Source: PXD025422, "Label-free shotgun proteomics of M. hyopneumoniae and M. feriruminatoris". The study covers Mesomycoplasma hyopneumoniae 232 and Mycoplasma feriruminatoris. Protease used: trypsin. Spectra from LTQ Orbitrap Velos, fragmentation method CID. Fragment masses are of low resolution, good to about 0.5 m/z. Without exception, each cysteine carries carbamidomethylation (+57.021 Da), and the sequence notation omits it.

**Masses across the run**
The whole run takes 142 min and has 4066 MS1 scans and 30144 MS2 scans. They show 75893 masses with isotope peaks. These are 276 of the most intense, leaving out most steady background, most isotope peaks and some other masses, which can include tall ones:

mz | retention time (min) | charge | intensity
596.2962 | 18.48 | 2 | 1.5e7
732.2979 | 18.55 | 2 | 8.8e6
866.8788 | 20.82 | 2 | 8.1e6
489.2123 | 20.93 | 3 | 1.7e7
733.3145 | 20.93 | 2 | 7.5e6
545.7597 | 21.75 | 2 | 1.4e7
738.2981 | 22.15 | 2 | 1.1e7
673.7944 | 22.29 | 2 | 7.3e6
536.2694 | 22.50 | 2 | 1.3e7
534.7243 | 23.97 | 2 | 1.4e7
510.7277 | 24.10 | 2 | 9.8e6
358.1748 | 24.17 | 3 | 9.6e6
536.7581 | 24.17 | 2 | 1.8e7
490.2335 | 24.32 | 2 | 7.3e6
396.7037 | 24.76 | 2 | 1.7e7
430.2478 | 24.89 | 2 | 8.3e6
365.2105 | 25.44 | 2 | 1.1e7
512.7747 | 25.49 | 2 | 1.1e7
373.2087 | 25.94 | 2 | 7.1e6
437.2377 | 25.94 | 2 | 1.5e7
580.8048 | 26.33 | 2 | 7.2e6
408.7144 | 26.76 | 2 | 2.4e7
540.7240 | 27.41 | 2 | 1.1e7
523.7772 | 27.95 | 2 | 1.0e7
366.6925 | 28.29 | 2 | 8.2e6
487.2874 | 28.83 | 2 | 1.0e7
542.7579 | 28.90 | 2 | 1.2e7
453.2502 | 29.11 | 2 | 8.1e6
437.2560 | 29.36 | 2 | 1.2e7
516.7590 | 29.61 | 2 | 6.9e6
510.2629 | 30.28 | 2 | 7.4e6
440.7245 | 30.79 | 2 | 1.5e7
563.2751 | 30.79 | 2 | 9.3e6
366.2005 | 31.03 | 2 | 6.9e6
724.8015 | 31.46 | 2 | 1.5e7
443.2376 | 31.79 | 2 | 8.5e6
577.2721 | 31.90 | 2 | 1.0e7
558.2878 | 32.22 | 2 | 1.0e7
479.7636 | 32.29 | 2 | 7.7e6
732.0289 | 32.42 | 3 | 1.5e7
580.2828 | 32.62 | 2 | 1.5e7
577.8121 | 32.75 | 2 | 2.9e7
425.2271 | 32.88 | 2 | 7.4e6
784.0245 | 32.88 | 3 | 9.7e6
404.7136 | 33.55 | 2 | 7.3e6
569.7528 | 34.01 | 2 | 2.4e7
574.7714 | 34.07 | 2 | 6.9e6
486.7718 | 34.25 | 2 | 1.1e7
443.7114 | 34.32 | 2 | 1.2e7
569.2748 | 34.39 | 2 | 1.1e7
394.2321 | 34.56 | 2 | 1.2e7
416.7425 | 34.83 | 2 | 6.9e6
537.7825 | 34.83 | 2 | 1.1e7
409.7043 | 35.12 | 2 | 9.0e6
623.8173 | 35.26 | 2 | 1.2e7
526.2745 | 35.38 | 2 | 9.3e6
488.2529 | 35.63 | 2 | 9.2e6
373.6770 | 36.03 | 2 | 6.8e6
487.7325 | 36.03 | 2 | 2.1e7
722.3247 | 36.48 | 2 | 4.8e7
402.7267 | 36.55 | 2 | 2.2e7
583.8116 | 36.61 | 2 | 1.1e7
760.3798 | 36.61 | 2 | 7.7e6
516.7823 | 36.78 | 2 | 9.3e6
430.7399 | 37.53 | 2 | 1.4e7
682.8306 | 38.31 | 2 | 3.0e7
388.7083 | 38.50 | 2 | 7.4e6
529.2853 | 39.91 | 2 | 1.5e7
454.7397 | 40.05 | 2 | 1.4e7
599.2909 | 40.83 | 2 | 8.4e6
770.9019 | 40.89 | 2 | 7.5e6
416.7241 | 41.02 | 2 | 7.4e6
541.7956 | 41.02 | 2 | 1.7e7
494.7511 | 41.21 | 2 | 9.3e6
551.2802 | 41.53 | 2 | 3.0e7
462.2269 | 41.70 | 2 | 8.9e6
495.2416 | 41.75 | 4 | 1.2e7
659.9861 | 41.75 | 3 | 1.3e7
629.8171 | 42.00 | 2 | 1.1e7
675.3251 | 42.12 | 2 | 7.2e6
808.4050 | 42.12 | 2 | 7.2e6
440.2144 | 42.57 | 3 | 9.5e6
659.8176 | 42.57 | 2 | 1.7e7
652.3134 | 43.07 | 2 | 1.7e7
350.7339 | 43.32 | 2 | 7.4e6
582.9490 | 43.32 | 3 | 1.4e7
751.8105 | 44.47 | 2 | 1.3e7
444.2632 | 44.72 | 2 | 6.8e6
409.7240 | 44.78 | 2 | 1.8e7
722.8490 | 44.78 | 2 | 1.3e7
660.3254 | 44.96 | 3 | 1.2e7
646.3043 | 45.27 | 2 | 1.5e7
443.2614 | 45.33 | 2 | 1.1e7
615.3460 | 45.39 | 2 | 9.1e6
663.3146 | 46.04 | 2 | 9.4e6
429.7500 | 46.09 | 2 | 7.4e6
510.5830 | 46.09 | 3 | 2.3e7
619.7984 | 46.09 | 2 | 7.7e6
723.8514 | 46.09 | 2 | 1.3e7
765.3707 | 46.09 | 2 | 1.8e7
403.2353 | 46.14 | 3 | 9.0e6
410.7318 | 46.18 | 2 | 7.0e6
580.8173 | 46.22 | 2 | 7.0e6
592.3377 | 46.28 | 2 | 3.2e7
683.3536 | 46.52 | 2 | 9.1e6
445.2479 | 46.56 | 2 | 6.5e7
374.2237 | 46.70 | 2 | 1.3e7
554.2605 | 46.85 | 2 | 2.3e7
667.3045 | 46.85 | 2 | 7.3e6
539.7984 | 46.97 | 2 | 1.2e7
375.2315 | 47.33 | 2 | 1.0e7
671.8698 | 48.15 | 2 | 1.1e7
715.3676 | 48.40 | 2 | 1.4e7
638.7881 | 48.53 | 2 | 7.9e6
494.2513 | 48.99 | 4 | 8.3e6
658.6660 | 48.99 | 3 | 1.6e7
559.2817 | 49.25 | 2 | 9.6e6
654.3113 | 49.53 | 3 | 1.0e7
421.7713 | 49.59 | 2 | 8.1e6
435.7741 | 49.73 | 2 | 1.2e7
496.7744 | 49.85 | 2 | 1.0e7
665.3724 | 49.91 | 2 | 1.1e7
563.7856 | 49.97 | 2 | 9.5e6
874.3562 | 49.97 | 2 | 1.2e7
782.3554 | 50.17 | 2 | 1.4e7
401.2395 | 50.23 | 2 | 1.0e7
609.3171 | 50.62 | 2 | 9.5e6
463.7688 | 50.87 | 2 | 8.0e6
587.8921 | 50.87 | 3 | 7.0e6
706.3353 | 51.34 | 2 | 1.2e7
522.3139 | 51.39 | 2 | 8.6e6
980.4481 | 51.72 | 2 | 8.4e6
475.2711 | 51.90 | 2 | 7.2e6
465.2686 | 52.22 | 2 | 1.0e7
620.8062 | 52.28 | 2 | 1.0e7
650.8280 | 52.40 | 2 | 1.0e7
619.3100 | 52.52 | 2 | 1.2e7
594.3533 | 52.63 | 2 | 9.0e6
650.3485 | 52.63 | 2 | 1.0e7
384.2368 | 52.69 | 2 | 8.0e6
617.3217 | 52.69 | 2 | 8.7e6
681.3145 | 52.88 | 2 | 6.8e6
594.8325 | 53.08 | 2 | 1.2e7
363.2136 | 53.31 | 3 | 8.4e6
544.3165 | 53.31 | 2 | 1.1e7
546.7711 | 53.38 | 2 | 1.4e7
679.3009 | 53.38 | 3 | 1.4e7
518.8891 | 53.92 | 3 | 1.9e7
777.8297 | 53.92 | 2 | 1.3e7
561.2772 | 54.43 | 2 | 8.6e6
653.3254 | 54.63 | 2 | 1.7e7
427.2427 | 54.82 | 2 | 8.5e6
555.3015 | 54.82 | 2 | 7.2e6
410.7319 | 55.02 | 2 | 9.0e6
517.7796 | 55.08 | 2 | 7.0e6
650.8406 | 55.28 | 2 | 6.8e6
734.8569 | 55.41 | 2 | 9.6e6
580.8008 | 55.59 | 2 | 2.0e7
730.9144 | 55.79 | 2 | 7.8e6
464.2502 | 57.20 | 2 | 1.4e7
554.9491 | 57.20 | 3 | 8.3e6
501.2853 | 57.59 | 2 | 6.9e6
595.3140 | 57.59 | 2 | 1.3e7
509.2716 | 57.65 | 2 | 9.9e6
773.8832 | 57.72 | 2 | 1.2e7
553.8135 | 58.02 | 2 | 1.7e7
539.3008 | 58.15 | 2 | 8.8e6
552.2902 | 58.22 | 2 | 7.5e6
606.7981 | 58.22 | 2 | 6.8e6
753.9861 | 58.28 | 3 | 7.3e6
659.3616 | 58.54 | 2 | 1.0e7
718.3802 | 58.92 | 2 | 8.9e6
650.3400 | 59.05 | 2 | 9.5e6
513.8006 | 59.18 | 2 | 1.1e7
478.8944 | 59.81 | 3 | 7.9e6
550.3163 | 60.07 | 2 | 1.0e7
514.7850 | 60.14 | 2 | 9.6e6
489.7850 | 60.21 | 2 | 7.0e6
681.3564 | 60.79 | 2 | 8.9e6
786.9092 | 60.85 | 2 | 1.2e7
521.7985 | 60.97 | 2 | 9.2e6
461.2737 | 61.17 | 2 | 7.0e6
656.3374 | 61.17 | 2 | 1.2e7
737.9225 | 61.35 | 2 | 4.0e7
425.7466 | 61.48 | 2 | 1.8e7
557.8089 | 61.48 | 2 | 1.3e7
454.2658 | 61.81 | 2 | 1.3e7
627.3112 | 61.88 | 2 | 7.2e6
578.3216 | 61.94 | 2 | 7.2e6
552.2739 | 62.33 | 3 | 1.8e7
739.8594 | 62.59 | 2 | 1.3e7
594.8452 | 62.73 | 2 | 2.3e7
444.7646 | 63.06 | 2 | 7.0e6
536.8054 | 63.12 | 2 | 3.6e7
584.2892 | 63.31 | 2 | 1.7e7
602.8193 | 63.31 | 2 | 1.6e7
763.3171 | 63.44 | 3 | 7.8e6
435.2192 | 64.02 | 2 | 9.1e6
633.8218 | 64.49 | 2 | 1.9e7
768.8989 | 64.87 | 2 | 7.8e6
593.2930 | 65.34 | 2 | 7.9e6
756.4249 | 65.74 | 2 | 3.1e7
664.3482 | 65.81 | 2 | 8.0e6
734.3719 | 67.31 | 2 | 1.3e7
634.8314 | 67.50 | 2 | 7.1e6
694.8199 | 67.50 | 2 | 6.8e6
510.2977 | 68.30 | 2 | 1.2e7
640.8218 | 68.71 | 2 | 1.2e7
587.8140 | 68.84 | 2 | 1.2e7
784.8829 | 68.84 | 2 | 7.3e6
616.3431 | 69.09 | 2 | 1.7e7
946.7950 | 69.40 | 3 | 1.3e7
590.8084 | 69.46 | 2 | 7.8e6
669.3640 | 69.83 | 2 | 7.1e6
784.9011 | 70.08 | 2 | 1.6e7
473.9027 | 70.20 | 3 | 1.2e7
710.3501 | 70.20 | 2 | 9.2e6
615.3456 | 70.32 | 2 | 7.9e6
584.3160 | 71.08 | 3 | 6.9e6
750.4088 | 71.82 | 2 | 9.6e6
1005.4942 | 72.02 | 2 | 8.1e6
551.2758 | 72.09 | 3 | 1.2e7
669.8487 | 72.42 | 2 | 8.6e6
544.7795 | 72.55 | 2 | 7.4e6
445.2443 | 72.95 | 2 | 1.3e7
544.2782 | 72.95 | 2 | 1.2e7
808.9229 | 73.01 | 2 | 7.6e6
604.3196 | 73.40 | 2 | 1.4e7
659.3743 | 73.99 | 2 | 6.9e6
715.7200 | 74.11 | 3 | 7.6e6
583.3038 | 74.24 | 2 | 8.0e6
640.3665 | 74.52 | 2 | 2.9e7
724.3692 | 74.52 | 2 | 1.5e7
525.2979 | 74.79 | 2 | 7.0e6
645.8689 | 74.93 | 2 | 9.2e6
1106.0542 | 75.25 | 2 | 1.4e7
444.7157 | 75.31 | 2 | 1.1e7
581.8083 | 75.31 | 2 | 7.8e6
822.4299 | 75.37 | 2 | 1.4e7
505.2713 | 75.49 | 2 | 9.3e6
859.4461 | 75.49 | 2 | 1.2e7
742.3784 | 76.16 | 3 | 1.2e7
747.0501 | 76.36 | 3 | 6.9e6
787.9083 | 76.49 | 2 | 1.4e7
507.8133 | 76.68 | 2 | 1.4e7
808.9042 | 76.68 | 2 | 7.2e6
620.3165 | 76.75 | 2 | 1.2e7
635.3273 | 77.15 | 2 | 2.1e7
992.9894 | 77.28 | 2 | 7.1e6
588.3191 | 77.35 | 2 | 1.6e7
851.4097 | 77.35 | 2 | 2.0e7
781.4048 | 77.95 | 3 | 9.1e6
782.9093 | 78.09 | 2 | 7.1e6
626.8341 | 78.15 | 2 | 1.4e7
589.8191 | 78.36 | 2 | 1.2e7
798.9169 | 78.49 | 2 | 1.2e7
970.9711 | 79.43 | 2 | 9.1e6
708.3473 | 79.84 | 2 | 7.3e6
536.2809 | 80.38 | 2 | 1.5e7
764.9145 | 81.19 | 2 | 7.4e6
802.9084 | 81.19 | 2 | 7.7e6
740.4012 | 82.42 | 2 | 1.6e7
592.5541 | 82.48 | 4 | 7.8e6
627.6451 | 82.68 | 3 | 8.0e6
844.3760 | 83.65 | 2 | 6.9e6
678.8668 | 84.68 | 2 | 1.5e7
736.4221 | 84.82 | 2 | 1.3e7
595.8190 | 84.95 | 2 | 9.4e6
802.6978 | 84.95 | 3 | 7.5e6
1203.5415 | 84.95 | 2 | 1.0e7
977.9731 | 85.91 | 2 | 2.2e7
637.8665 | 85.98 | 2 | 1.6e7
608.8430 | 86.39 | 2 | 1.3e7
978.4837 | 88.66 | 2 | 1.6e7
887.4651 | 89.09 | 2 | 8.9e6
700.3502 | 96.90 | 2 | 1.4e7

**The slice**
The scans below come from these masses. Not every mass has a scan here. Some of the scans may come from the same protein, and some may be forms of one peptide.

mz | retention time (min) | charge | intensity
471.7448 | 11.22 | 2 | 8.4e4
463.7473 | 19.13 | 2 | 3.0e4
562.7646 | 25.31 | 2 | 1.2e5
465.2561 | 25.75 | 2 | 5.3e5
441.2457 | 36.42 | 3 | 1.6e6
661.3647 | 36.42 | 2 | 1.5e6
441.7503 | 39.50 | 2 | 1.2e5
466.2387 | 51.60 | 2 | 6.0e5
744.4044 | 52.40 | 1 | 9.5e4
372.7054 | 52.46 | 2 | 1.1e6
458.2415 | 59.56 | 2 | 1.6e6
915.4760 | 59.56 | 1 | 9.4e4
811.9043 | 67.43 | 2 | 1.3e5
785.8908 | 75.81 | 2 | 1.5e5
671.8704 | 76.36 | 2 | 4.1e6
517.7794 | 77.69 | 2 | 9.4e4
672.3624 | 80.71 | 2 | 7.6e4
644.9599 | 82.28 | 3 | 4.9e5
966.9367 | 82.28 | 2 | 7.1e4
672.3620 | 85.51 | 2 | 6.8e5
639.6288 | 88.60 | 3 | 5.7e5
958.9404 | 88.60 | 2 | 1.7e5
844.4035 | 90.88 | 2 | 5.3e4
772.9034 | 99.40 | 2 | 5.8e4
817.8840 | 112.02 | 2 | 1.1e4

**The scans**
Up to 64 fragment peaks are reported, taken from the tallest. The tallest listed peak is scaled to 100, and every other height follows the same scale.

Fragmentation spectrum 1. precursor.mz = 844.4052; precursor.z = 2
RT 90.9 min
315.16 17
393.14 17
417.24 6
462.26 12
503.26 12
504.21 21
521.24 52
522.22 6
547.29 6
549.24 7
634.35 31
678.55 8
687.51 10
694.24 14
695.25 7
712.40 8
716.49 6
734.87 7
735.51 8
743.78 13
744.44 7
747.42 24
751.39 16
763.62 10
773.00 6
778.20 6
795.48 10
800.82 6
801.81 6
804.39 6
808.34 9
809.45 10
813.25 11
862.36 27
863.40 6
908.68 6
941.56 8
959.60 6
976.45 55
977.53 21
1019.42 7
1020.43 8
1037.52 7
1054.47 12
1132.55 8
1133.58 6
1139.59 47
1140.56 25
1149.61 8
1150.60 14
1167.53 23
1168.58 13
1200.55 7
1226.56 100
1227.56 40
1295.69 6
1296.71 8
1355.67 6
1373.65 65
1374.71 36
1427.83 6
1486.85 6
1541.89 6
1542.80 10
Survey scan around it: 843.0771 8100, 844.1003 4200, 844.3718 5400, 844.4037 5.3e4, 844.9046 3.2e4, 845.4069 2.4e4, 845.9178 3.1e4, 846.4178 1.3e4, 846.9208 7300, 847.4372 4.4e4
First choice: SNIFSYNDLIQMDK (99%)
From: Uncharacterized protein (mhp351, Q600V3, Mesomycoplasma hyopneumoniae)
Explained peaks:
315.16: b3
393.14: y3
462.26: b4
503.26: y4-H2O
504.21: y4-NH3
521.24: y4
522.22: y4+i
549.24: b5
634.35: y5
687.51: y11²⁺
694.24: b6-H2O
712.40: b6
734.87: y12-H2O²⁺
743.78: y12²⁺
747.42: y6
800.82: y13²⁺
808.34: b7-H2O
862.36: y7
863.40: y7+i
941.56: b8
976.45: y8
977.53: y8+i
1037.52: b9-NH3
1054.47: b9
1139.59: y9
1140.56: y9+i
1149.61: b10-H2O
1150.60: b10-NH3
1167.53: b10
1168.58: b10+i
1226.56: y10
1227.56: y10+i
1295.69: b11
1355.67: y11-H2O
1373.65: y11
1374.71: y11+i
1486.85: y12

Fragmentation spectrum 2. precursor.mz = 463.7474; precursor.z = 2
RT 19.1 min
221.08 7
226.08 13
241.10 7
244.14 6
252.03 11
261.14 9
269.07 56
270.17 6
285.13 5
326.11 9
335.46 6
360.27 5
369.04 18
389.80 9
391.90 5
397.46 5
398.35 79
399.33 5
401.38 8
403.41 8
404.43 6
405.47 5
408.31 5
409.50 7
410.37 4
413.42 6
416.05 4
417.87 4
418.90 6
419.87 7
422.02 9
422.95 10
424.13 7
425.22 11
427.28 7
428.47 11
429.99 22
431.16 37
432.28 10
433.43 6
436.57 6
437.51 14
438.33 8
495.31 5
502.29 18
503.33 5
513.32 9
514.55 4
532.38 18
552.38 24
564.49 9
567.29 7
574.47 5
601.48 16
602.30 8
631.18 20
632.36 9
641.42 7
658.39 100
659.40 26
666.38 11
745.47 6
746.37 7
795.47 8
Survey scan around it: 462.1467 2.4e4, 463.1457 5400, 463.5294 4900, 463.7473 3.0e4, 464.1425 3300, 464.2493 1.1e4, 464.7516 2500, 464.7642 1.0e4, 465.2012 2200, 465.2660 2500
First choice: MHGVAAVNK (99%)
From: transketolase (tktA, Q600M4, Mesomycoplasma hyopneumoniae)
Explained peaks:
241.10: a2
244.14: y2-NH3
261.14: y2
269.07: b2
326.11: b3
360.27: y3
398.35: y8²⁺
425.22: b4
431.16: y4
432.28: y4+i
502.29: y5
503.33: y5+i
567.29: b6
601.48: y6
602.30: y6+i
641.42: y7-NH3
658.39: y7
659.40: y7+i
666.38: b7
795.47: y8

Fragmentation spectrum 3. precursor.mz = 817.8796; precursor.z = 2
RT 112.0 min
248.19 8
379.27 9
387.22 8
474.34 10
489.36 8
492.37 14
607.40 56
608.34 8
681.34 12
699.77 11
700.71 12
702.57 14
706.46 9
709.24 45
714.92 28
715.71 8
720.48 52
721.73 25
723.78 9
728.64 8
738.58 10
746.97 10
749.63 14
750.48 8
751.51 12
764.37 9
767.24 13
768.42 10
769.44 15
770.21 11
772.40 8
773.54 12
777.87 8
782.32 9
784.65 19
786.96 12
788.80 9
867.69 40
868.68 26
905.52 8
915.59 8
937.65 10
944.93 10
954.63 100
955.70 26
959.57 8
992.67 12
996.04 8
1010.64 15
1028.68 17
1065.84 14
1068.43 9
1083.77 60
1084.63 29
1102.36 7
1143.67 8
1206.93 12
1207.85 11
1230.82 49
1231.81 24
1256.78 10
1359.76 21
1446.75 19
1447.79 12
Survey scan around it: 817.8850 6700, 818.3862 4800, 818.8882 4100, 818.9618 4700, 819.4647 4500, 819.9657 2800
First choice: TSSEFESFLDLMTK (90%)
From: Uncharacterized protein (mhp351, Q600V3, Mesomycoplasma hyopneumoniae)
Explained peaks:
379.27: y3
387.22: b4-H2O
474.34: y4-H2O
492.37: y4
607.40: y5
608.34: y5+i
681.34: b6
702.57: y6-H2O
720.48: y6
867.69: y7
868.68: y7+i
915.59: b8
954.63: y8
955.70: y8+i
1010.64: b9-H2O
1028.68: b9
1083.77: y9
1084.63: y9+i
1143.67: b10
1230.82: y10
1231.81: y10+i
1256.78: b11
1359.76: y11
1446.75: y12
1447.79: y12+i

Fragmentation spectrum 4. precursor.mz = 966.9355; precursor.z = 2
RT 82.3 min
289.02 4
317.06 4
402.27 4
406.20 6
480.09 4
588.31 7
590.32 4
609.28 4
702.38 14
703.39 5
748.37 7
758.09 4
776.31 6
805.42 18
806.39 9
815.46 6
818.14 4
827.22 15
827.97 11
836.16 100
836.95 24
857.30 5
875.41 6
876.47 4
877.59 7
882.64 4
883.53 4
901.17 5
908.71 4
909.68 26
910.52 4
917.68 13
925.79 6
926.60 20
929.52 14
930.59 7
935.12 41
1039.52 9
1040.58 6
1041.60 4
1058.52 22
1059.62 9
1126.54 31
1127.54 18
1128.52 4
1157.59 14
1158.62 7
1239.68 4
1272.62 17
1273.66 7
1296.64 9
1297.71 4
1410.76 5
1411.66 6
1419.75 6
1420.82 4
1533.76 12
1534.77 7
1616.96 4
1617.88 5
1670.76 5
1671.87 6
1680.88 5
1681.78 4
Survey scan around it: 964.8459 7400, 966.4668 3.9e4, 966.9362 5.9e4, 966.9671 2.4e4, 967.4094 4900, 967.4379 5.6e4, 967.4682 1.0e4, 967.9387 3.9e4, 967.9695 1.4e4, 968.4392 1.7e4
First choice: DHM[Oxidation]NFDVENLNWINR (99%)
From: transketolase (tktA, Q600M4, Mesomycoplasma hyopneumoniae)
Explained peaks:
289.02: y2
402.27: y3
588.31: y4
702.38: y5
703.39: y5+i
748.37: a6
776.31: b6
815.46: y6
857.30: b7-H2O
875.41: b7
876.47: b7+i
909.68: y14²⁺
929.52: y7
930.59: y7+i
1058.52: y8
1059.62: y8+i
1157.59: y9
1158.62: y9+i
1272.62: y10
1273.66: y10+i
1419.75: y11
1420.82: y11+i
1533.76: y12
1534.77: y12+i
1680.88: y13
1681.78: y13+i

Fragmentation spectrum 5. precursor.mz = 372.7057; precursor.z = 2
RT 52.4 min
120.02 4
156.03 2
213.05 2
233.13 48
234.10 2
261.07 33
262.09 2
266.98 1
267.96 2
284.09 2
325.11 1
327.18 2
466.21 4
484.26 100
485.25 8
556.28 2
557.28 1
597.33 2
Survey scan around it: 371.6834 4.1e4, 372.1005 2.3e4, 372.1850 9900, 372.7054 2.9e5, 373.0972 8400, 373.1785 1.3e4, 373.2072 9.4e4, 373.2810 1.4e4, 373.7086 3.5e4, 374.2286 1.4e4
First choice: FILSAGH (99%)
From: transketolase (tktA, Q600M4, Mesomycoplasma hyopneumoniae)
Explained peaks:
156.03: y1
213.05: y2
233.13: a2
261.07: b2
284.09: y3
466.21: y5-H2O
484.26: y5
485.25: y5+i

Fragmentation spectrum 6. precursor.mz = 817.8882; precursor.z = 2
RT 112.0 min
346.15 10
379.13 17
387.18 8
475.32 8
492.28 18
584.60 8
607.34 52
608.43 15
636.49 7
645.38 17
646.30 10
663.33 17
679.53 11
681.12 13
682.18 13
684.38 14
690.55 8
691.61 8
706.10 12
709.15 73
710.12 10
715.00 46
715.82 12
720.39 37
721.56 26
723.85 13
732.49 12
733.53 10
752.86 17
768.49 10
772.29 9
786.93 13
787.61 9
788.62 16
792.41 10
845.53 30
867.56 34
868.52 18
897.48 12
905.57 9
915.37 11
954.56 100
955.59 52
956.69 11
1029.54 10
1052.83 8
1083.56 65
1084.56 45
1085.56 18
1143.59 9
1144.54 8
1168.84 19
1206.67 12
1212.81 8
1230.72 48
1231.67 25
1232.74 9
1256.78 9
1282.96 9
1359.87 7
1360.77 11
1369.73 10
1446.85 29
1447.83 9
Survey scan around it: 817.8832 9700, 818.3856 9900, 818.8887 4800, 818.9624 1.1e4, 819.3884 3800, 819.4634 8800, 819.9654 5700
Same precursor as scan 3 and at about the same time. Shared peaks include that scan's y5, y6, y7, y8, y9, y10, y11 and y12.
First choice: TSSEFESFLDLMTK (99%)
From: Uncharacterized protein (mhp351, Q600V3, Mesomycoplasma hyopneumoniae)
Explained peaks:
379.13: y3
387.18: b4-H2O
475.32: y4-NH3
492.28: y4
607.34: y5
608.43: y5+i
663.33: b6-H2O
715.00: y12-H2O²⁺
720.39: y6
723.85: y12²⁺
867.56: y7
868.52: y7+i
897.48: b8-H2O
915.37: b8
954.56: y8
955.59: y8+i
1083.56: y9
1084.56: y9+i
1143.59: b10
1144.54: b10+i
1212.81: y10-H2O
1230.72: y10
1231.67: y10+i
1359.87: y11
1446.85: y12
1447.83: y12+i

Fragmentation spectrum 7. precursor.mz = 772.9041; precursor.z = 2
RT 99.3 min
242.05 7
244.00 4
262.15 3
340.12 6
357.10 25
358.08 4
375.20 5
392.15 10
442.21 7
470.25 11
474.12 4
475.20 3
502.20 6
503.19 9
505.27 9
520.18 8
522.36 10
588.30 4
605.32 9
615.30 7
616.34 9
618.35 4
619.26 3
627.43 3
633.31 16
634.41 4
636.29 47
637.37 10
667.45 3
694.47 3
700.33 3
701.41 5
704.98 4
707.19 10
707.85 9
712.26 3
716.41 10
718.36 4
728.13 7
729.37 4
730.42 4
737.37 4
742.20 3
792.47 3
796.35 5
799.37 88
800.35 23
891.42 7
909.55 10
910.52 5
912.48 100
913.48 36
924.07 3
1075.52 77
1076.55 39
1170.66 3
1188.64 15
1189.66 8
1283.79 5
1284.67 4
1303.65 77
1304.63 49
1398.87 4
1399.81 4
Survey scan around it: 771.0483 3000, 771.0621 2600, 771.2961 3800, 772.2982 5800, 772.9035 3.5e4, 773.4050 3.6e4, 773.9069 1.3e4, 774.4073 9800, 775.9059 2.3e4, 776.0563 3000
First choice: IQDLYLYNFLDK (99%)
From: Uncharacterized protein (mhp351, Q600V3, Mesomycoplasma hyopneumoniae)
Explained peaks:
242.05: b2
262.15: y2
340.12: b3-NH3
357.10: b3
358.08: b3+i
375.20: y3
442.21: a4
470.25: b4
505.27: y4-NH3
522.36: y4
605.32: a5
615.30: b5-H2O
616.34: b5-NH3
618.35: y5-H2O
633.31: b5
634.41: b5+i
636.29: y5
637.37: y5+i
707.85: y11-H2O²⁺ or y11-NH3²⁺
716.41: y11²⁺
718.36: a6
799.37: y6
800.35: y6+i
891.42: b7-H2O
909.55: b7
910.52: b7+i
912.48: y7
913.48: y7+i
1075.52: y8
1076.55: y8+i
1188.64: y9
1189.66: y9+i
1283.79: b10
1284.67: b10+i
1303.65: y10
1304.63: y10+i

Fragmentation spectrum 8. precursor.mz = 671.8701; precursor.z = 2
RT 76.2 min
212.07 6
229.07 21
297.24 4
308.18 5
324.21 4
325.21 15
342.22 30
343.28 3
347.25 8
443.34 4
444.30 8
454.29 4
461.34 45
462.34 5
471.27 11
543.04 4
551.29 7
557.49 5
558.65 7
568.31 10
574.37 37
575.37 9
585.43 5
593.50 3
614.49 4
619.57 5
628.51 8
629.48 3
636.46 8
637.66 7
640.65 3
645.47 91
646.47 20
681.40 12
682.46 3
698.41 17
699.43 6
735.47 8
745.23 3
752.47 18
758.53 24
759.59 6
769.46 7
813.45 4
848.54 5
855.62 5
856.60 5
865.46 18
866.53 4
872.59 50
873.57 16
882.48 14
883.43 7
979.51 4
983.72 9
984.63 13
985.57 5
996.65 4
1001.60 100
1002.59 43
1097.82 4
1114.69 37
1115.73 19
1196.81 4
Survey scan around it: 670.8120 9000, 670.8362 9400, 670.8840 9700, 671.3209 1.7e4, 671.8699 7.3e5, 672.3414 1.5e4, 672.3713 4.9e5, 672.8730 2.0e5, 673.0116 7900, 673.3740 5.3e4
First choice: NNIENLAINSLK (99%)
From: transketolase (tktA, Q600M4, Mesomycoplasma hyopneumoniae)
Explained peaks:
212.07: b2-NH3
229.07: b2
324.21: b3-H2O
325.21: b3-NH3
342.22: b3
347.25: y3
444.30: y4-NH3
454.29: b4-NH3
461.34: y4
462.34: y4+i
471.27: b4
568.31: b5-NH3
574.37: y5
575.37: y5+i
585.43: b5
645.47: y6
646.47: y6+i
681.40: b6-NH3
682.46: b6-NH3+i
698.41: b6
699.43: b6+i
752.47: b7-NH3
758.53: y7
759.59: y7+i
769.46: b7
855.62: y8-NH3
865.46: b8-NH3
866.53: b8-NH3+i
872.59: y8
873.57: y8+i
882.48: b8
883.43: b8+i
979.51: b9-NH3
984.63: y9-NH3
985.57: y9-NH3+i
996.65: b9
1001.60: y9
1002.59: y9+i
1114.69: y10
1115.73: y10+i
1196.81: b11

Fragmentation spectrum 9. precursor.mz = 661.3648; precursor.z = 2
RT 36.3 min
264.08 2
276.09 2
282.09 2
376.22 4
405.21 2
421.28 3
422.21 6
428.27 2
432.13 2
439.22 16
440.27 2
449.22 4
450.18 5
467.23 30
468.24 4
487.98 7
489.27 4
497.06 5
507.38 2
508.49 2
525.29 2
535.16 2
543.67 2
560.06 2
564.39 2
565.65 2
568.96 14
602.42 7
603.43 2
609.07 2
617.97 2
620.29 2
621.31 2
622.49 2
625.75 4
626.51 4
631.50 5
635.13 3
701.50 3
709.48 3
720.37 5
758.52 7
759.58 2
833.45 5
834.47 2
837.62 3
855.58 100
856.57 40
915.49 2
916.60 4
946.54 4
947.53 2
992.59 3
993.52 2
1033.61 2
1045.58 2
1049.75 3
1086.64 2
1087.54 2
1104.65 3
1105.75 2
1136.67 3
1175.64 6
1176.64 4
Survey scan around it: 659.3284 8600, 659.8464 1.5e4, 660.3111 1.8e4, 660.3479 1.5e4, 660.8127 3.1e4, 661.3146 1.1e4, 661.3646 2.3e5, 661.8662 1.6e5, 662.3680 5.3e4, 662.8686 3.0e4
First choice: ANSGHPGVILSAAK (99%)
From: transketolase (tktA, Q600M4, Mesomycoplasma hyopneumoniae)
Explained peaks:
376.22: y4
428.27: y9²⁺
439.22: a5
449.22: b5-H2O
450.18: b5-NH3
467.23: b5
468.24: b5+i
489.27: y5
568.96: y12²⁺
602.42: y6
621.31: b7
701.50: y7
720.37: b8
758.52: y8
759.58: y8+i
833.45: b9
834.47: b9+i
837.62: y9-H2O
855.58: y9
856.57: y9+i
946.54: b10
947.53: b10+i
992.59: y10
993.52: y10+i
1033.61: b11
1049.75: y11
1086.64: b12-H2O
1104.65: b12
1105.75: b12+i
1136.67: y12
1175.64: b13
1176.64: b13+i

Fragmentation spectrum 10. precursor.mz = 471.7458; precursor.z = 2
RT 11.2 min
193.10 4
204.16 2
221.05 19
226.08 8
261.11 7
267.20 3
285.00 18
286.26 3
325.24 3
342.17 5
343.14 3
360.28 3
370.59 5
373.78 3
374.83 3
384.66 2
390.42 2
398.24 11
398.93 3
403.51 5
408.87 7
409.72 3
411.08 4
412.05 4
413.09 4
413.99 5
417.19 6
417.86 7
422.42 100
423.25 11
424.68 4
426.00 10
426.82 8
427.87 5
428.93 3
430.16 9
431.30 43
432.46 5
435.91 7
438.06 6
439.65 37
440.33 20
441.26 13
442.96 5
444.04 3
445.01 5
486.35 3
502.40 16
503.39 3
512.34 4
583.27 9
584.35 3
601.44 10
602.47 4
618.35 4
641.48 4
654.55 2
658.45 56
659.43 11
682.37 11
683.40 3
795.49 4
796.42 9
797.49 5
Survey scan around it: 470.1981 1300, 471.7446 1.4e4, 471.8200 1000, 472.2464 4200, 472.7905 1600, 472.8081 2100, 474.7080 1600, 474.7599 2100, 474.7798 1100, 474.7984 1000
Compared with scan 2, the neutral mass is about 16.00 Da heavier. Recurring here: that scan's y2, y3, y4, y5, y6, y7, y8 and y8²⁺. Shifted by that mass: scan 2's b2 to 285.00, b3 to 342.17, b4 to 441.26, b6 to 583.27, b7 to 682.37.
First choice: M[Oxidation]HGVAAVNK (99%)
From: transketolase (tktA, Q600M4, Mesomycoplasma hyopneumoniae)
Explained peaks:
261.11: y2
267.20: b2-H2O
285.00: b2
342.17: b3
360.28: y3
398.24: y8²⁺
431.30: y4
432.46: y4+i
441.26: b4
502.40: y5
503.39: y5+i
512.34: b5
583.27: b6
601.44: y6
602.47: y6+i
658.45: y7
659.43: y7+i
682.37: b7
683.40: b7+i
795.49: y8
796.42: b8
797.49: b8+i

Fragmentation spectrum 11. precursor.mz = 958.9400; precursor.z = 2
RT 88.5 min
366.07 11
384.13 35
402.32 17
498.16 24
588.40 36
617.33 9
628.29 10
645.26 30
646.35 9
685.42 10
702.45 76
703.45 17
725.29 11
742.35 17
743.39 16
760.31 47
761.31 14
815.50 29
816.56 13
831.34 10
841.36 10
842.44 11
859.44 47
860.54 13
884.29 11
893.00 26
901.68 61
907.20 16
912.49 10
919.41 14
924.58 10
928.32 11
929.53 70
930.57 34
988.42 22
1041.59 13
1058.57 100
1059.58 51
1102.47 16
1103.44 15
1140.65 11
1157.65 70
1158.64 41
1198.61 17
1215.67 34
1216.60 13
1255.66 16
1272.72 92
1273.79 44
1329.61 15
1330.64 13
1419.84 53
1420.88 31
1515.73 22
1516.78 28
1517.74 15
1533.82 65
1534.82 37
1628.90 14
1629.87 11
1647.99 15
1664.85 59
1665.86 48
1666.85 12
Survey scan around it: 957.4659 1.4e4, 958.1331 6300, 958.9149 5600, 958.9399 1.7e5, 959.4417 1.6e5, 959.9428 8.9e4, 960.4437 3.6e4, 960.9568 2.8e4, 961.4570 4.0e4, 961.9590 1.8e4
Against scan 4, this peptide measures about 15.99 Da lighter. The peaks in common include scan 4's y5, y6, y7, y8, y9, y10, y11 and y12. Moved by the same mass, divided by the ion's charge: scan 4's b6 to 760.31, b7 to 859.44, y13 to 1664.85, y14²⁺ to 901.68.
First choice: DHMNFDVENLNWINR (99%)
From: transketolase (tktA, Q600M4, Mesomycoplasma hyopneumoniae)
Explained peaks:
384.13: b3
402.32: y3
498.16: b4
588.40: y4
617.33: a5
628.29: b5-NH3
645.26: b5
646.35: b5+i
685.42: y5-NH3
702.45: y5
703.45: y5+i
742.35: b6-H2O
760.31: b6
761.31: b6+i
815.50: y6
816.56: y6+i
841.36: b7-H2O
842.44: b7-NH3
859.44: b7
860.54: b7+i
901.68: y14²⁺
912.49: y7-NH3
929.53: y7
930.57: y7+i
988.42: b8
1041.59: y8-NH3
1058.57: y8
1059.58: y8+i
1102.47: b9
1140.65: y9-NH3
1157.65: y9
1158.64: y9+i
1198.61: b10-NH3
1215.67: b10
1216.60: b10+i
1255.66: y10-NH3
1272.72: y10
1273.79: y10+i
1329.61: b11
1330.64: b11+i
1419.84: y11
1420.88: y11+i
1515.73: b12
1516.78: y12-NH3
1517.74: y12-NH3+i
1533.82: y12
1534.82: y12+i
1628.90: b13
1629.87: b13+i
1664.85: y13
1665.86: y13+i

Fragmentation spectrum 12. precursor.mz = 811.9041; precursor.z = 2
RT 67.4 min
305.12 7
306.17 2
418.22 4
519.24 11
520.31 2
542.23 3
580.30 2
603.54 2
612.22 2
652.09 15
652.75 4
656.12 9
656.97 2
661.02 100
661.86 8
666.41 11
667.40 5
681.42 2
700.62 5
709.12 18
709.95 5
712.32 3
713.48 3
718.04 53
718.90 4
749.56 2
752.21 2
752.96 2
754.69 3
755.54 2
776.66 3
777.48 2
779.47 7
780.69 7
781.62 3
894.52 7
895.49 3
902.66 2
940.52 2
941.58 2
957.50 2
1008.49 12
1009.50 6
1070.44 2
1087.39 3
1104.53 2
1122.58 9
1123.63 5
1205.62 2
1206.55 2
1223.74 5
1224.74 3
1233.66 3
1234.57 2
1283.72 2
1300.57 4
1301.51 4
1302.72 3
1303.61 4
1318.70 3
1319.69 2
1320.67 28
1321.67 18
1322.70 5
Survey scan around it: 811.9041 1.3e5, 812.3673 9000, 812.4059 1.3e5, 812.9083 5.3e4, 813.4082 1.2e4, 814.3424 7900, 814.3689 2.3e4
First choice: TSNPTNNDLFTISAK (99%)
From: Uncharacterized protein (mhp351, Q600V3, Mesomycoplasma hyopneumoniae)
Explained peaks:
305.12: y3
418.22: y4
519.24: y5
520.31: y5+i
652.09: y12-H2O²⁺
661.02: y12²⁺
666.41: y6
667.40: y6+i
709.12: y13-H2O²⁺
712.32: b7-NH3
718.04: y13²⁺
779.47: y7
894.52: y8
895.49: y8+i
957.50: b9
1008.49: y9
1009.50: y9+i
1087.39: b10-NH3
1122.58: y10
1123.63: y10+i
1223.74: y11
1224.74: y11+i
1300.57: b12-H2O
1301.51: b12-NH3
1303.61: y12-NH3
1318.70: b12
1319.69: b12+i
1320.67: y12
1321.67: y12+i

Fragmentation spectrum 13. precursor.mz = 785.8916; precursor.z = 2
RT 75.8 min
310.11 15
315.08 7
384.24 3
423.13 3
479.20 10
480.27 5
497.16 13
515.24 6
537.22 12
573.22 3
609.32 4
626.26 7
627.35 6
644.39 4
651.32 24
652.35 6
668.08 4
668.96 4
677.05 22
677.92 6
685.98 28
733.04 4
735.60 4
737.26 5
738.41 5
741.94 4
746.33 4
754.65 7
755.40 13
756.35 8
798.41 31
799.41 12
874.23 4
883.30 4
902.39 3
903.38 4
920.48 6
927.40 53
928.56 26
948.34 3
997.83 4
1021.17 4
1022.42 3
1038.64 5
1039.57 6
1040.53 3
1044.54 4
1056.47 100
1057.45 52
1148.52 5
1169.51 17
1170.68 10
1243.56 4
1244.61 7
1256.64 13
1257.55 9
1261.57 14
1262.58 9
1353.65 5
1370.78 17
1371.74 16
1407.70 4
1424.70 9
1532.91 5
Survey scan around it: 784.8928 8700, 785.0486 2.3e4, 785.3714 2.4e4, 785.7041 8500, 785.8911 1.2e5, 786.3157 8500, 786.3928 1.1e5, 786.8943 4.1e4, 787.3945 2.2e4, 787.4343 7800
First choice: TVNSLEEFNNIYK (99%)
From: Uncharacterized protein (mhp351, Q600V3, Mesomycoplasma hyopneumoniae)
Explained peaks:
310.11: y2
315.08: b3
384.24: b4-H2O
423.13: y3
497.16: b5-H2O
515.24: b5
537.22: y4
626.26: b6-H2O
644.39: b6
651.32: y5
652.35: y5+i
677.05: y11-H2O²⁺
685.98: y11²⁺
755.40: b7-H2O
798.41: y6
799.41: y6+i
902.39: b8-H2O
903.38: b8-NH3
920.48: b8
927.40: y7
928.56: y7+i
1056.47: y8
1057.45: y8+i
1148.52: b10
1169.51: y9
1170.68: y9+i
1243.56: b11-H2O
1244.61: b11-NH3
1256.64: y10
1257.55: y10+i
1261.57: b11
1262.58: b11+i
1353.65: y11-NH3
1370.78: y11
1371.74: y11+i
1407.70: b12-NH3
1424.70: b12

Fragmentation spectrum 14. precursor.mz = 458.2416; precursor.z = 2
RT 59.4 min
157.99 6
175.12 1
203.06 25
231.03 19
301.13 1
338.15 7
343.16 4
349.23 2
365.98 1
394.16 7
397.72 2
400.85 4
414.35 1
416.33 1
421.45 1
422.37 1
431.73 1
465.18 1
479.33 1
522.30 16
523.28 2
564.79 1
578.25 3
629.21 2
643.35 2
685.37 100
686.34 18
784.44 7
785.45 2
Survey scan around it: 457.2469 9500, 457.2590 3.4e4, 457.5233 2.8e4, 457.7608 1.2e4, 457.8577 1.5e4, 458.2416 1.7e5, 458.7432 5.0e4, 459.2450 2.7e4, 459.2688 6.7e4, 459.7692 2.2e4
First choice: MVYALYR (99%)
From: transketolase (tktA, Q600M4, Mesomycoplasma hyopneumoniae)
Explained peaks:
157.99: y1-NH3
175.12: y1
203.06: a2
231.03: b2
338.15: y2
343.16: y5²⁺
394.16: b3
465.18: b4
522.30: y4
523.28: y4+i
578.25: b5
685.37: y5
686.34: y5+i
784.44: y6
785.45: y6+i

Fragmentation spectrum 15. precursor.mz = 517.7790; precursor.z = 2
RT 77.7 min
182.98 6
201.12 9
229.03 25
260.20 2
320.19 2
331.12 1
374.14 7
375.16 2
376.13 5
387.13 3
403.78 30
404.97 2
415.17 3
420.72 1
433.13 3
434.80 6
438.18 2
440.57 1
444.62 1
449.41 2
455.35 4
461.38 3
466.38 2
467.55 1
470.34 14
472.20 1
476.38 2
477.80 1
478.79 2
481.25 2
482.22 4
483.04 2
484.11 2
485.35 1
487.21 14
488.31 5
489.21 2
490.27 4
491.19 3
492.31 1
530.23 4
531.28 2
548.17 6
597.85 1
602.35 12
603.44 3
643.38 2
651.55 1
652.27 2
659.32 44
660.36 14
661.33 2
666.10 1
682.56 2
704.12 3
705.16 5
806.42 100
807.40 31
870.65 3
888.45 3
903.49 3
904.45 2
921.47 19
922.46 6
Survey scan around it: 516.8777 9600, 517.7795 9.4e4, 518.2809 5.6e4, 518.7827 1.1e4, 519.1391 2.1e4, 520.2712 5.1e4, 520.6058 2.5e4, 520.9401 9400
First choice: IDFGDINIK (99%)
From: Uncharacterized protein (mhp351, Q600V3, Mesomycoplasma hyopneumoniae)
Explained peaks:
201.12: a2
229.03: b2
374.14: y3
375.16: y3+i
376.13: b3
403.78: y7²⁺
415.17: b4-H2O
433.13: b4
461.38: y8²⁺
470.34: y4-NH3
487.21: y4
488.31: y4+i
530.23: b5-H2O
531.28: b5-H2O+i
548.17: b5
602.35: y5
603.44: y5+i
643.38: b6-H2O
659.32: y6
660.36: y6+i
806.42: y7
807.40: y7+i
888.45: b8
903.49: y8-H2O
921.47: y8
922.46: y8+i

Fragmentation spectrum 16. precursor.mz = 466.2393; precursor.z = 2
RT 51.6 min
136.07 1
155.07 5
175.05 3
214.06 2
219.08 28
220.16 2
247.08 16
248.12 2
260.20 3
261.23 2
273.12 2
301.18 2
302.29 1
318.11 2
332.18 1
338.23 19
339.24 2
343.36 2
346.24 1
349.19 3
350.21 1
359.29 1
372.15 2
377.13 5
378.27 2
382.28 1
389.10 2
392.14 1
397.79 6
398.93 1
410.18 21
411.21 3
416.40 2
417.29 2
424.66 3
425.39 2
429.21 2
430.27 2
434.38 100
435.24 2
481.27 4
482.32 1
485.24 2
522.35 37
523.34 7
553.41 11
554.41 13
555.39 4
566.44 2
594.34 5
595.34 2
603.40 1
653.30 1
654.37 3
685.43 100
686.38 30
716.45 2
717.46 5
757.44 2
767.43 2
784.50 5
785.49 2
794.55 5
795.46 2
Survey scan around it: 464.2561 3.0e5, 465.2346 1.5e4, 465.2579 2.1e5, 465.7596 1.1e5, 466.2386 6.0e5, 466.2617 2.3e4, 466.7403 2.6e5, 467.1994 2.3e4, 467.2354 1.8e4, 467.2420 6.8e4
Compared with scan 14, the neutral mass is about 16.00 Da heavier. Shared peaks include that scan's y1, y2, y4, y5 and y6. Moved by the same mass: that scan's b2 to 247.08, b3 to 410.18, b4 to 481.27, b5 to 594.34.
First choice: M[Oxidation]VYALYR (99%)
From: transketolase (tktA, Q600M4, Mesomycoplasma hyopneumoniae)
Explained peaks:
175.05: y1
219.08: a2
247.08: b2
338.23: y2
410.18: b3
411.21: b3+i
434.38: y3-NH3
435.24: y3-NH3+i
481.27: b4
482.32: b4+i
522.35: y4
523.34: y4+i
594.34: b5
595.34: b5+i
685.43: y5
686.38: y5+i
784.50: y6
785.49: y6+i

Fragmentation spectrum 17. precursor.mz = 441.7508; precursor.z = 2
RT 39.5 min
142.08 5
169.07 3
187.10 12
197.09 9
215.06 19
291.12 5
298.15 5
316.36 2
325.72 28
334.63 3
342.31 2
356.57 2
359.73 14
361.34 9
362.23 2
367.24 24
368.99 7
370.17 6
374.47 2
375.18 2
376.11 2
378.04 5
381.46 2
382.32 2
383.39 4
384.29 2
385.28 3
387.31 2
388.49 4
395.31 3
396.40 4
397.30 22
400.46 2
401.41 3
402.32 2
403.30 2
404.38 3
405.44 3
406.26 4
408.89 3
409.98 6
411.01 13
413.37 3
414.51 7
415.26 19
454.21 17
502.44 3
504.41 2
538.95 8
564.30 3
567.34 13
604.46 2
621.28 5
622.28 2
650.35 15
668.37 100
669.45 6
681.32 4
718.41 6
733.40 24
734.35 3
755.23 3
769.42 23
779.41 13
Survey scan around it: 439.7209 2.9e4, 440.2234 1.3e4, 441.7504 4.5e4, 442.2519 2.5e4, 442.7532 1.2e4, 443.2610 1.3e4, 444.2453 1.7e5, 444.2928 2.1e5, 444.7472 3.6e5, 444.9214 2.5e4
First choice: ITTLYGSK (85%)
From: Uncharacterized protein (mhp351, Q600V3, Mesomycoplasma hyopneumoniae)
Explained peaks:
187.10: a2
197.09: b2-H2O
215.06: b2
291.12: y3
298.15: b3-H2O
325.72: y6-H2O²⁺
454.21: y4
564.30: a5
567.34: y5
650.35: y6-H2O
668.37: y6
669.45: y6+i
718.41: b7-H2O
769.42: y7

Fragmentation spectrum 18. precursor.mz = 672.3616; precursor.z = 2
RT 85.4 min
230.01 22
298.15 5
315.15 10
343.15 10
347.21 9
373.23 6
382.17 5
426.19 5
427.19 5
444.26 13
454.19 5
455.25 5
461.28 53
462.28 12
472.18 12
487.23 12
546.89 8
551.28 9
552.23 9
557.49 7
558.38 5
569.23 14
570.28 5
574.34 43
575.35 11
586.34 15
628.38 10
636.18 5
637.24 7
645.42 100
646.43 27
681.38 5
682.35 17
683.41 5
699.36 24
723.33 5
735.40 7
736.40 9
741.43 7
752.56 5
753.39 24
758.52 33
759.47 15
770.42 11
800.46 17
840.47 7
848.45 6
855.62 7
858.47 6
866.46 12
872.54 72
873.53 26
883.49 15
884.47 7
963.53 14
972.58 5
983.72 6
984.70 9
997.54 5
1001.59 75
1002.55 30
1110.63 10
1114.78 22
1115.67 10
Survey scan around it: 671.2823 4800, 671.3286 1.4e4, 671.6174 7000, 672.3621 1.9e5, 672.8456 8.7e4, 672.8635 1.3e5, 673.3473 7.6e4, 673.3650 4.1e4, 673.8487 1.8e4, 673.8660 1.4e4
Relative to scan 8, the neutral mass is about 0.98 Da heavier. Recurring here: scan 8's y3, y4, y5, y6, y7, y8, y9 and y10.
First choice: NN[Deamidated]IENLAINSLK (55%); or N[Deamidated]NIENLAINSLK (40%)
From: transketolase (tktA, Q600M4, Mesomycoplasma hyopneumoniae)
Explained peaks for the first candidate:
230.01: b2
315.15: a3
343.15: b3
347.21: y3
444.26: a4 or y4-NH3
454.19: b4-H2O
455.25: b4-NH3
461.28: y4
462.28: y4+i
472.18: b4
569.23: b5-NH3
570.28: b5-NH3+i
574.34: y5
575.35: y5+i
586.34: b5
628.38: y6-NH3
645.42: y6
646.43: y6+i
681.38: b6-H2O
682.35: b6-NH3
683.41: b6-NH3+i
699.36: b6
741.43: y7-NH3
753.39: b7-NH3
758.52: y7
759.47: y7+i
770.42: b7
866.46: b8-NH3
872.54: y8
873.53: y8+i
883.49: b8
884.47: b8+i
983.72: y9-H2O
997.54: b9
1001.59: y9
1002.55: y9+i
1114.78: y10
1115.67: y10+i

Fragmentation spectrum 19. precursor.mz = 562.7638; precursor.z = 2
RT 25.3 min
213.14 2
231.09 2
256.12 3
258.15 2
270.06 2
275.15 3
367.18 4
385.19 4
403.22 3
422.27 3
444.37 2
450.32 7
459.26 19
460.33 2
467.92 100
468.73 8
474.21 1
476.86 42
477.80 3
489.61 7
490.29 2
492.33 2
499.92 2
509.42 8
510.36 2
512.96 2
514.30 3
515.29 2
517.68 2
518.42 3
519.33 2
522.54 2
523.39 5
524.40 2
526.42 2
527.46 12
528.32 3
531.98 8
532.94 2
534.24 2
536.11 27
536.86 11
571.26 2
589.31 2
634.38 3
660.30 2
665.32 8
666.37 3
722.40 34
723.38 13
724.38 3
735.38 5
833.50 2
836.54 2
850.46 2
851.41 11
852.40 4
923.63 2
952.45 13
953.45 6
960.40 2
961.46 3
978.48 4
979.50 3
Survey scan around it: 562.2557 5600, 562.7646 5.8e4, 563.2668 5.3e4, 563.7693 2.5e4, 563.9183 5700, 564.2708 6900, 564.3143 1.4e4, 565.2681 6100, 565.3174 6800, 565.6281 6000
First choice: ATTEGENFQK (99%)
From: Uncharacterized protein (mhp351, Q600V3, Mesomycoplasma hyopneumoniae)
Explained peaks:
256.12: b3-H2O
275.15: y2
385.19: b4-H2O
403.22: b4
422.27: y3
467.92: y8-H2O²⁺
476.86: y8²⁺
527.46: y9²⁺
536.11: y4
589.31: b6
665.32: y5
666.37: y5+i
722.40: y6
723.38: y6+i
851.41: y7
852.40: y7+i
952.45: y8
953.45: y8+i
961.46: b9-NH3
978.48: b9
979.50: b9+i

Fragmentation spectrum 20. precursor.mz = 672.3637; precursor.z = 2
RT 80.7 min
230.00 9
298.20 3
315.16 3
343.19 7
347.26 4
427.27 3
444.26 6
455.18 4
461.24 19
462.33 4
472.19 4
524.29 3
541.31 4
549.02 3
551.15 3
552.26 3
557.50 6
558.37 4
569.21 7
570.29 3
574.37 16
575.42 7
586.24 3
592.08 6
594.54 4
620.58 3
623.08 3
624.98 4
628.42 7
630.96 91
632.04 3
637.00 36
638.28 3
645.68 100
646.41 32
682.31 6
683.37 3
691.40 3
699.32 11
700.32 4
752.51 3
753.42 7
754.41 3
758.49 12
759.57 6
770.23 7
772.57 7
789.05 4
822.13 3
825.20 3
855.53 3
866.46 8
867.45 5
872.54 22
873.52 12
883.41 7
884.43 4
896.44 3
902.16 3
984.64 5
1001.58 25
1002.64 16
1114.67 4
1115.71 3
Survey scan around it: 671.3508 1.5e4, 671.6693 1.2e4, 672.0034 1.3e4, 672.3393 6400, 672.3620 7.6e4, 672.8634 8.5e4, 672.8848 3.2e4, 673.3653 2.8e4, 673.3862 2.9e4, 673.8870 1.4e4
Relative to scan 8, the neutral mass is about 0.99 Da heavier. Shared peaks include that scan's y3, y4, y5, y7, y8, y9 and y10.
First choice: NN[Deamidated]IENLAINSLK (70%); or N[Deamidated]NIENLAINSLK (25%)
From: transketolase (tktA, Q600M4, Mesomycoplasma hyopneumoniae)
Explained peaks for the first candidate:
230.00: b2
315.16: a3
343.19: b3
347.26: y3
455.18: b4-NH3
461.24: y4
462.33: y4+i
472.19: b4
569.21: b5-NH3
570.29: b5-NH3+i
574.37: y5
575.42: y5+i
586.24: b5
628.42: y6-NH3
682.31: b6-NH3
683.37: b6-NH3+i
699.32: b6
700.32: b6+i
753.42: b7-NH3
754.41: b7-NH3+i
758.49: y7
759.57: y7+i
866.46: b8-NH3
867.45: b8-NH3+i
872.54: y8
873.52: y8+i
883.41: b8
884.43: b8+i
984.64: y9-NH3
1001.58: y9
1002.64: y9+i
1114.67: y10
1115.71: y10+i

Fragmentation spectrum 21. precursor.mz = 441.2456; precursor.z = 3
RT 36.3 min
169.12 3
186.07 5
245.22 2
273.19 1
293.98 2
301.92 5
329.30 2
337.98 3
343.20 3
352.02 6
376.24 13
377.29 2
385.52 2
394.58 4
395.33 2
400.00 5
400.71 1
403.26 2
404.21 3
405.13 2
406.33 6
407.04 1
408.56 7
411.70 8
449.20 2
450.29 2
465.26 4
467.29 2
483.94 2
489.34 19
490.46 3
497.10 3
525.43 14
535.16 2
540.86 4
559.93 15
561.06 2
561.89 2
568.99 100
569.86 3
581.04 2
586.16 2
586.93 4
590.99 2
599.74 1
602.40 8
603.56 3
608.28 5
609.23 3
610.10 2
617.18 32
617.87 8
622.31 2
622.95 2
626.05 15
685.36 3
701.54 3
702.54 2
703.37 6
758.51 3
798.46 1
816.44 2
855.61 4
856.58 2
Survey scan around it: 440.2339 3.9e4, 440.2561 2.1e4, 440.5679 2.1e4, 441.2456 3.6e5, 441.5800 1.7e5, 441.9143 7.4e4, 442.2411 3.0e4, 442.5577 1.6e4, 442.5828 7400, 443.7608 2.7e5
Same neutral mass as scan 9, at another charge and at about the same time. The peaks in common include that scan's y4, y5, y6, y7, y8, y9 and y12²⁺.
First choice: ANSGHPGVILSAAK (99%)
From: transketolase (tktA, Q600M4, Mesomycoplasma hyopneumoniae)
Explained peaks:
169.12: b2-NH3
186.07: b2
376.24: y4
377.29: y4+i
411.70: y13-H2O³⁺
449.20: b5-H2O
489.34: y5
490.46: y5+i
525.43: y11²⁺
559.93: y12-H2O²⁺
568.99: y12²⁺
602.40: y6
603.56: y6+i
626.05: y13²⁺
701.54: y7
703.37: b8-NH3
758.51: y8
816.44: b9-NH3
855.61: y9
856.58: y9+i

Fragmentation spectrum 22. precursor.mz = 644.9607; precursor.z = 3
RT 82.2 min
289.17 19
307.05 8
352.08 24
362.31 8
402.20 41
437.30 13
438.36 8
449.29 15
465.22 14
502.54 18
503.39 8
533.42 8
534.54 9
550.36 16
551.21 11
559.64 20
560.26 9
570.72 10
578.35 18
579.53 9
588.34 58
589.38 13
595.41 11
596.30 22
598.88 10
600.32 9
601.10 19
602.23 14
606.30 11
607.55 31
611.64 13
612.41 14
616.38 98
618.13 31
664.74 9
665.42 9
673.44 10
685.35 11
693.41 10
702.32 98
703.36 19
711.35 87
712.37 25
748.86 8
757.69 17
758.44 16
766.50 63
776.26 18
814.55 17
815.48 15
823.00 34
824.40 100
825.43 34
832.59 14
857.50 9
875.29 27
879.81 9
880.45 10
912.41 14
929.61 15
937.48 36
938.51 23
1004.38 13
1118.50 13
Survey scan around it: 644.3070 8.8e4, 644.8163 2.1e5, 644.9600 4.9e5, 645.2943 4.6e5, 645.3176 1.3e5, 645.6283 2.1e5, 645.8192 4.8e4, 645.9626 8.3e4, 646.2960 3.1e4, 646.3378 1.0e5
The same neutral mass as scan 4, at another charge and at about the same time. Shared peaks include that scan's b6, b7, y2, y3, y4, y5, y6 and y7.
First choice: DHM[Oxidation]NFDVENLNWINR (99%)
From: transketolase (tktA, Q600M4, Mesomycoplasma hyopneumoniae)
Explained peaks:
289.17: y2
402.20: y3
465.22: y7²⁺
559.64: b9²⁺
588.34: y4
589.38: y4+i
616.38: b10²⁺
673.44: b11²⁺
685.35: y5-NH3
702.32: y5
703.36: y5+i
766.50: b12²⁺
776.26: b6
815.48: y6
823.00: b13²⁺
875.29: b7
879.81: b14²⁺
912.41: y7-NH3
929.61: y7
1004.38: b8
1118.50: b9

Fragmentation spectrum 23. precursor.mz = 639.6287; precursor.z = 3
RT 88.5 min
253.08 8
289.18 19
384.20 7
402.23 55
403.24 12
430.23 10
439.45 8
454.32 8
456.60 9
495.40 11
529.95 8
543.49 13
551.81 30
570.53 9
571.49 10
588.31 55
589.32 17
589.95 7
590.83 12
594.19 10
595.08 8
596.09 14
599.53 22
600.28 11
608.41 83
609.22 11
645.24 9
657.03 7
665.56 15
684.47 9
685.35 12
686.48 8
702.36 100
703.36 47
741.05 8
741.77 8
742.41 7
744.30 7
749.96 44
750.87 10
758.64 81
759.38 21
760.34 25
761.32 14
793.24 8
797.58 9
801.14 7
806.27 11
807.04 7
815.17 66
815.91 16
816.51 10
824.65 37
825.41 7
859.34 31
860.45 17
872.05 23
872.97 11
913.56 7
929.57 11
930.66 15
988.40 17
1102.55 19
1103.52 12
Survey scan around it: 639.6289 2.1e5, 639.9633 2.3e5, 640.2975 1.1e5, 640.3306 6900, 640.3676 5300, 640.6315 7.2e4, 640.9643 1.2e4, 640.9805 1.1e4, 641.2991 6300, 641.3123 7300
Same neutral mass as scan 11, in a different charge state and at about the same time. The peaks in common include that scan's b6, b7, b8, b9, y3, y4, y5 and y7.
First choice: DHMNFDVENLNWINR (99%)
From: transketolase (tktA, Q600M4, Mesomycoplasma hyopneumoniae)
Explained peaks:
253.08: b2
289.18: y2
402.23: y3
403.24: y3+i
430.23: b7²⁺
529.95: y8²⁺
551.81: b9²⁺
588.31: y4
589.32: y4+i
608.41: b10²⁺
645.24: b5
665.56: b11²⁺
685.35: y5-NH3
702.36: y5
703.36: y5+i
742.41: b6-H2O
758.64: b12²⁺
760.34: b6
761.32: b6+i
815.17: b13²⁺
859.34: b7
860.45: b7+i
872.05: b14²⁺
929.57: y7
988.40: b8
1102.55: b9
1103.52: b9+i

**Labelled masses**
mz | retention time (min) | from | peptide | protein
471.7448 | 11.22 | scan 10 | M[Oxidation]HGVAAVNK | tktA
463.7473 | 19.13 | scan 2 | MHGVAAVNK | tktA
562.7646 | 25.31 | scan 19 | ATTEGENFQK | mhp351
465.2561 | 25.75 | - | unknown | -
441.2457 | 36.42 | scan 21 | ANSGHPGVILSAAK | tktA
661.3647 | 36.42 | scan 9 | ANSGHPGVILSAAK | tktA
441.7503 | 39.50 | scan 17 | ITTLYGSK | mhp351
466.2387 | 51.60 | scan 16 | M[Oxidation]VYALYR | tktA
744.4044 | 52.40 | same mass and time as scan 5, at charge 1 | FILSAGH | tktA
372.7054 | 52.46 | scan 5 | FILSAGH | tktA
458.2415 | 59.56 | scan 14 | MVYALYR | tktA
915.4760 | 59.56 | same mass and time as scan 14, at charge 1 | MVYALYR | tktA
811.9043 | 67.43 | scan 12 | TSNPTNNDLFTISAK | mhp351
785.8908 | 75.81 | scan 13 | TVNSLEEFNNIYK | mhp351
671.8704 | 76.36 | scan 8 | NNIENLAINSLK | tktA
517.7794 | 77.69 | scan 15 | IDFGDINIK | mhp351
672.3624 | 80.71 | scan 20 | NN[Deamidated]IENLAINSLK (site uncertain) | tktA
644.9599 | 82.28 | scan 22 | DHM[Oxidation]NFDVENLNWINR | tktA
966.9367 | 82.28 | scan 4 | DHM[Oxidation]NFDVENLNWINR | tktA
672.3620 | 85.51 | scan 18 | NN[Deamidated]IENLAINSLK (site uncertain) | tktA
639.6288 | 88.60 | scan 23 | DHMNFDVENLNWINR | tktA
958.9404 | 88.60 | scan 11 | DHMNFDVENLNWINR | tktA
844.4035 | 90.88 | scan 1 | SNIFSYNDLIQMDK | mhp351
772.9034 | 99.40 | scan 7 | IQDLYLYNFLDK | mhp351
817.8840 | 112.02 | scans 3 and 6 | TSSEFESFLDLMTK | mhp351

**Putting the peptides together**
- Scans 1, 3, 6, 7, 12, 13, 15, 17 and 19: 8 peptides of Uncharacterized protein (mhp351, Q600V3, Mesomycoplasma hyopneumoniae). These scans cover residues 45-59, 66-79, 138-147, 293-318, 330-337, 456-464 and 470-482 of its 486 residues.
- Scans 2, 4, 5, 8, 9, 10, 11, 14, 16, 18, 20, 21, 22 and 23: 6 peptides of transketolase (tktA, Q600M4, Mesomycoplasma hyopneumoniae). These scans cover residues 4-60 and 63-69 of its 615 residues.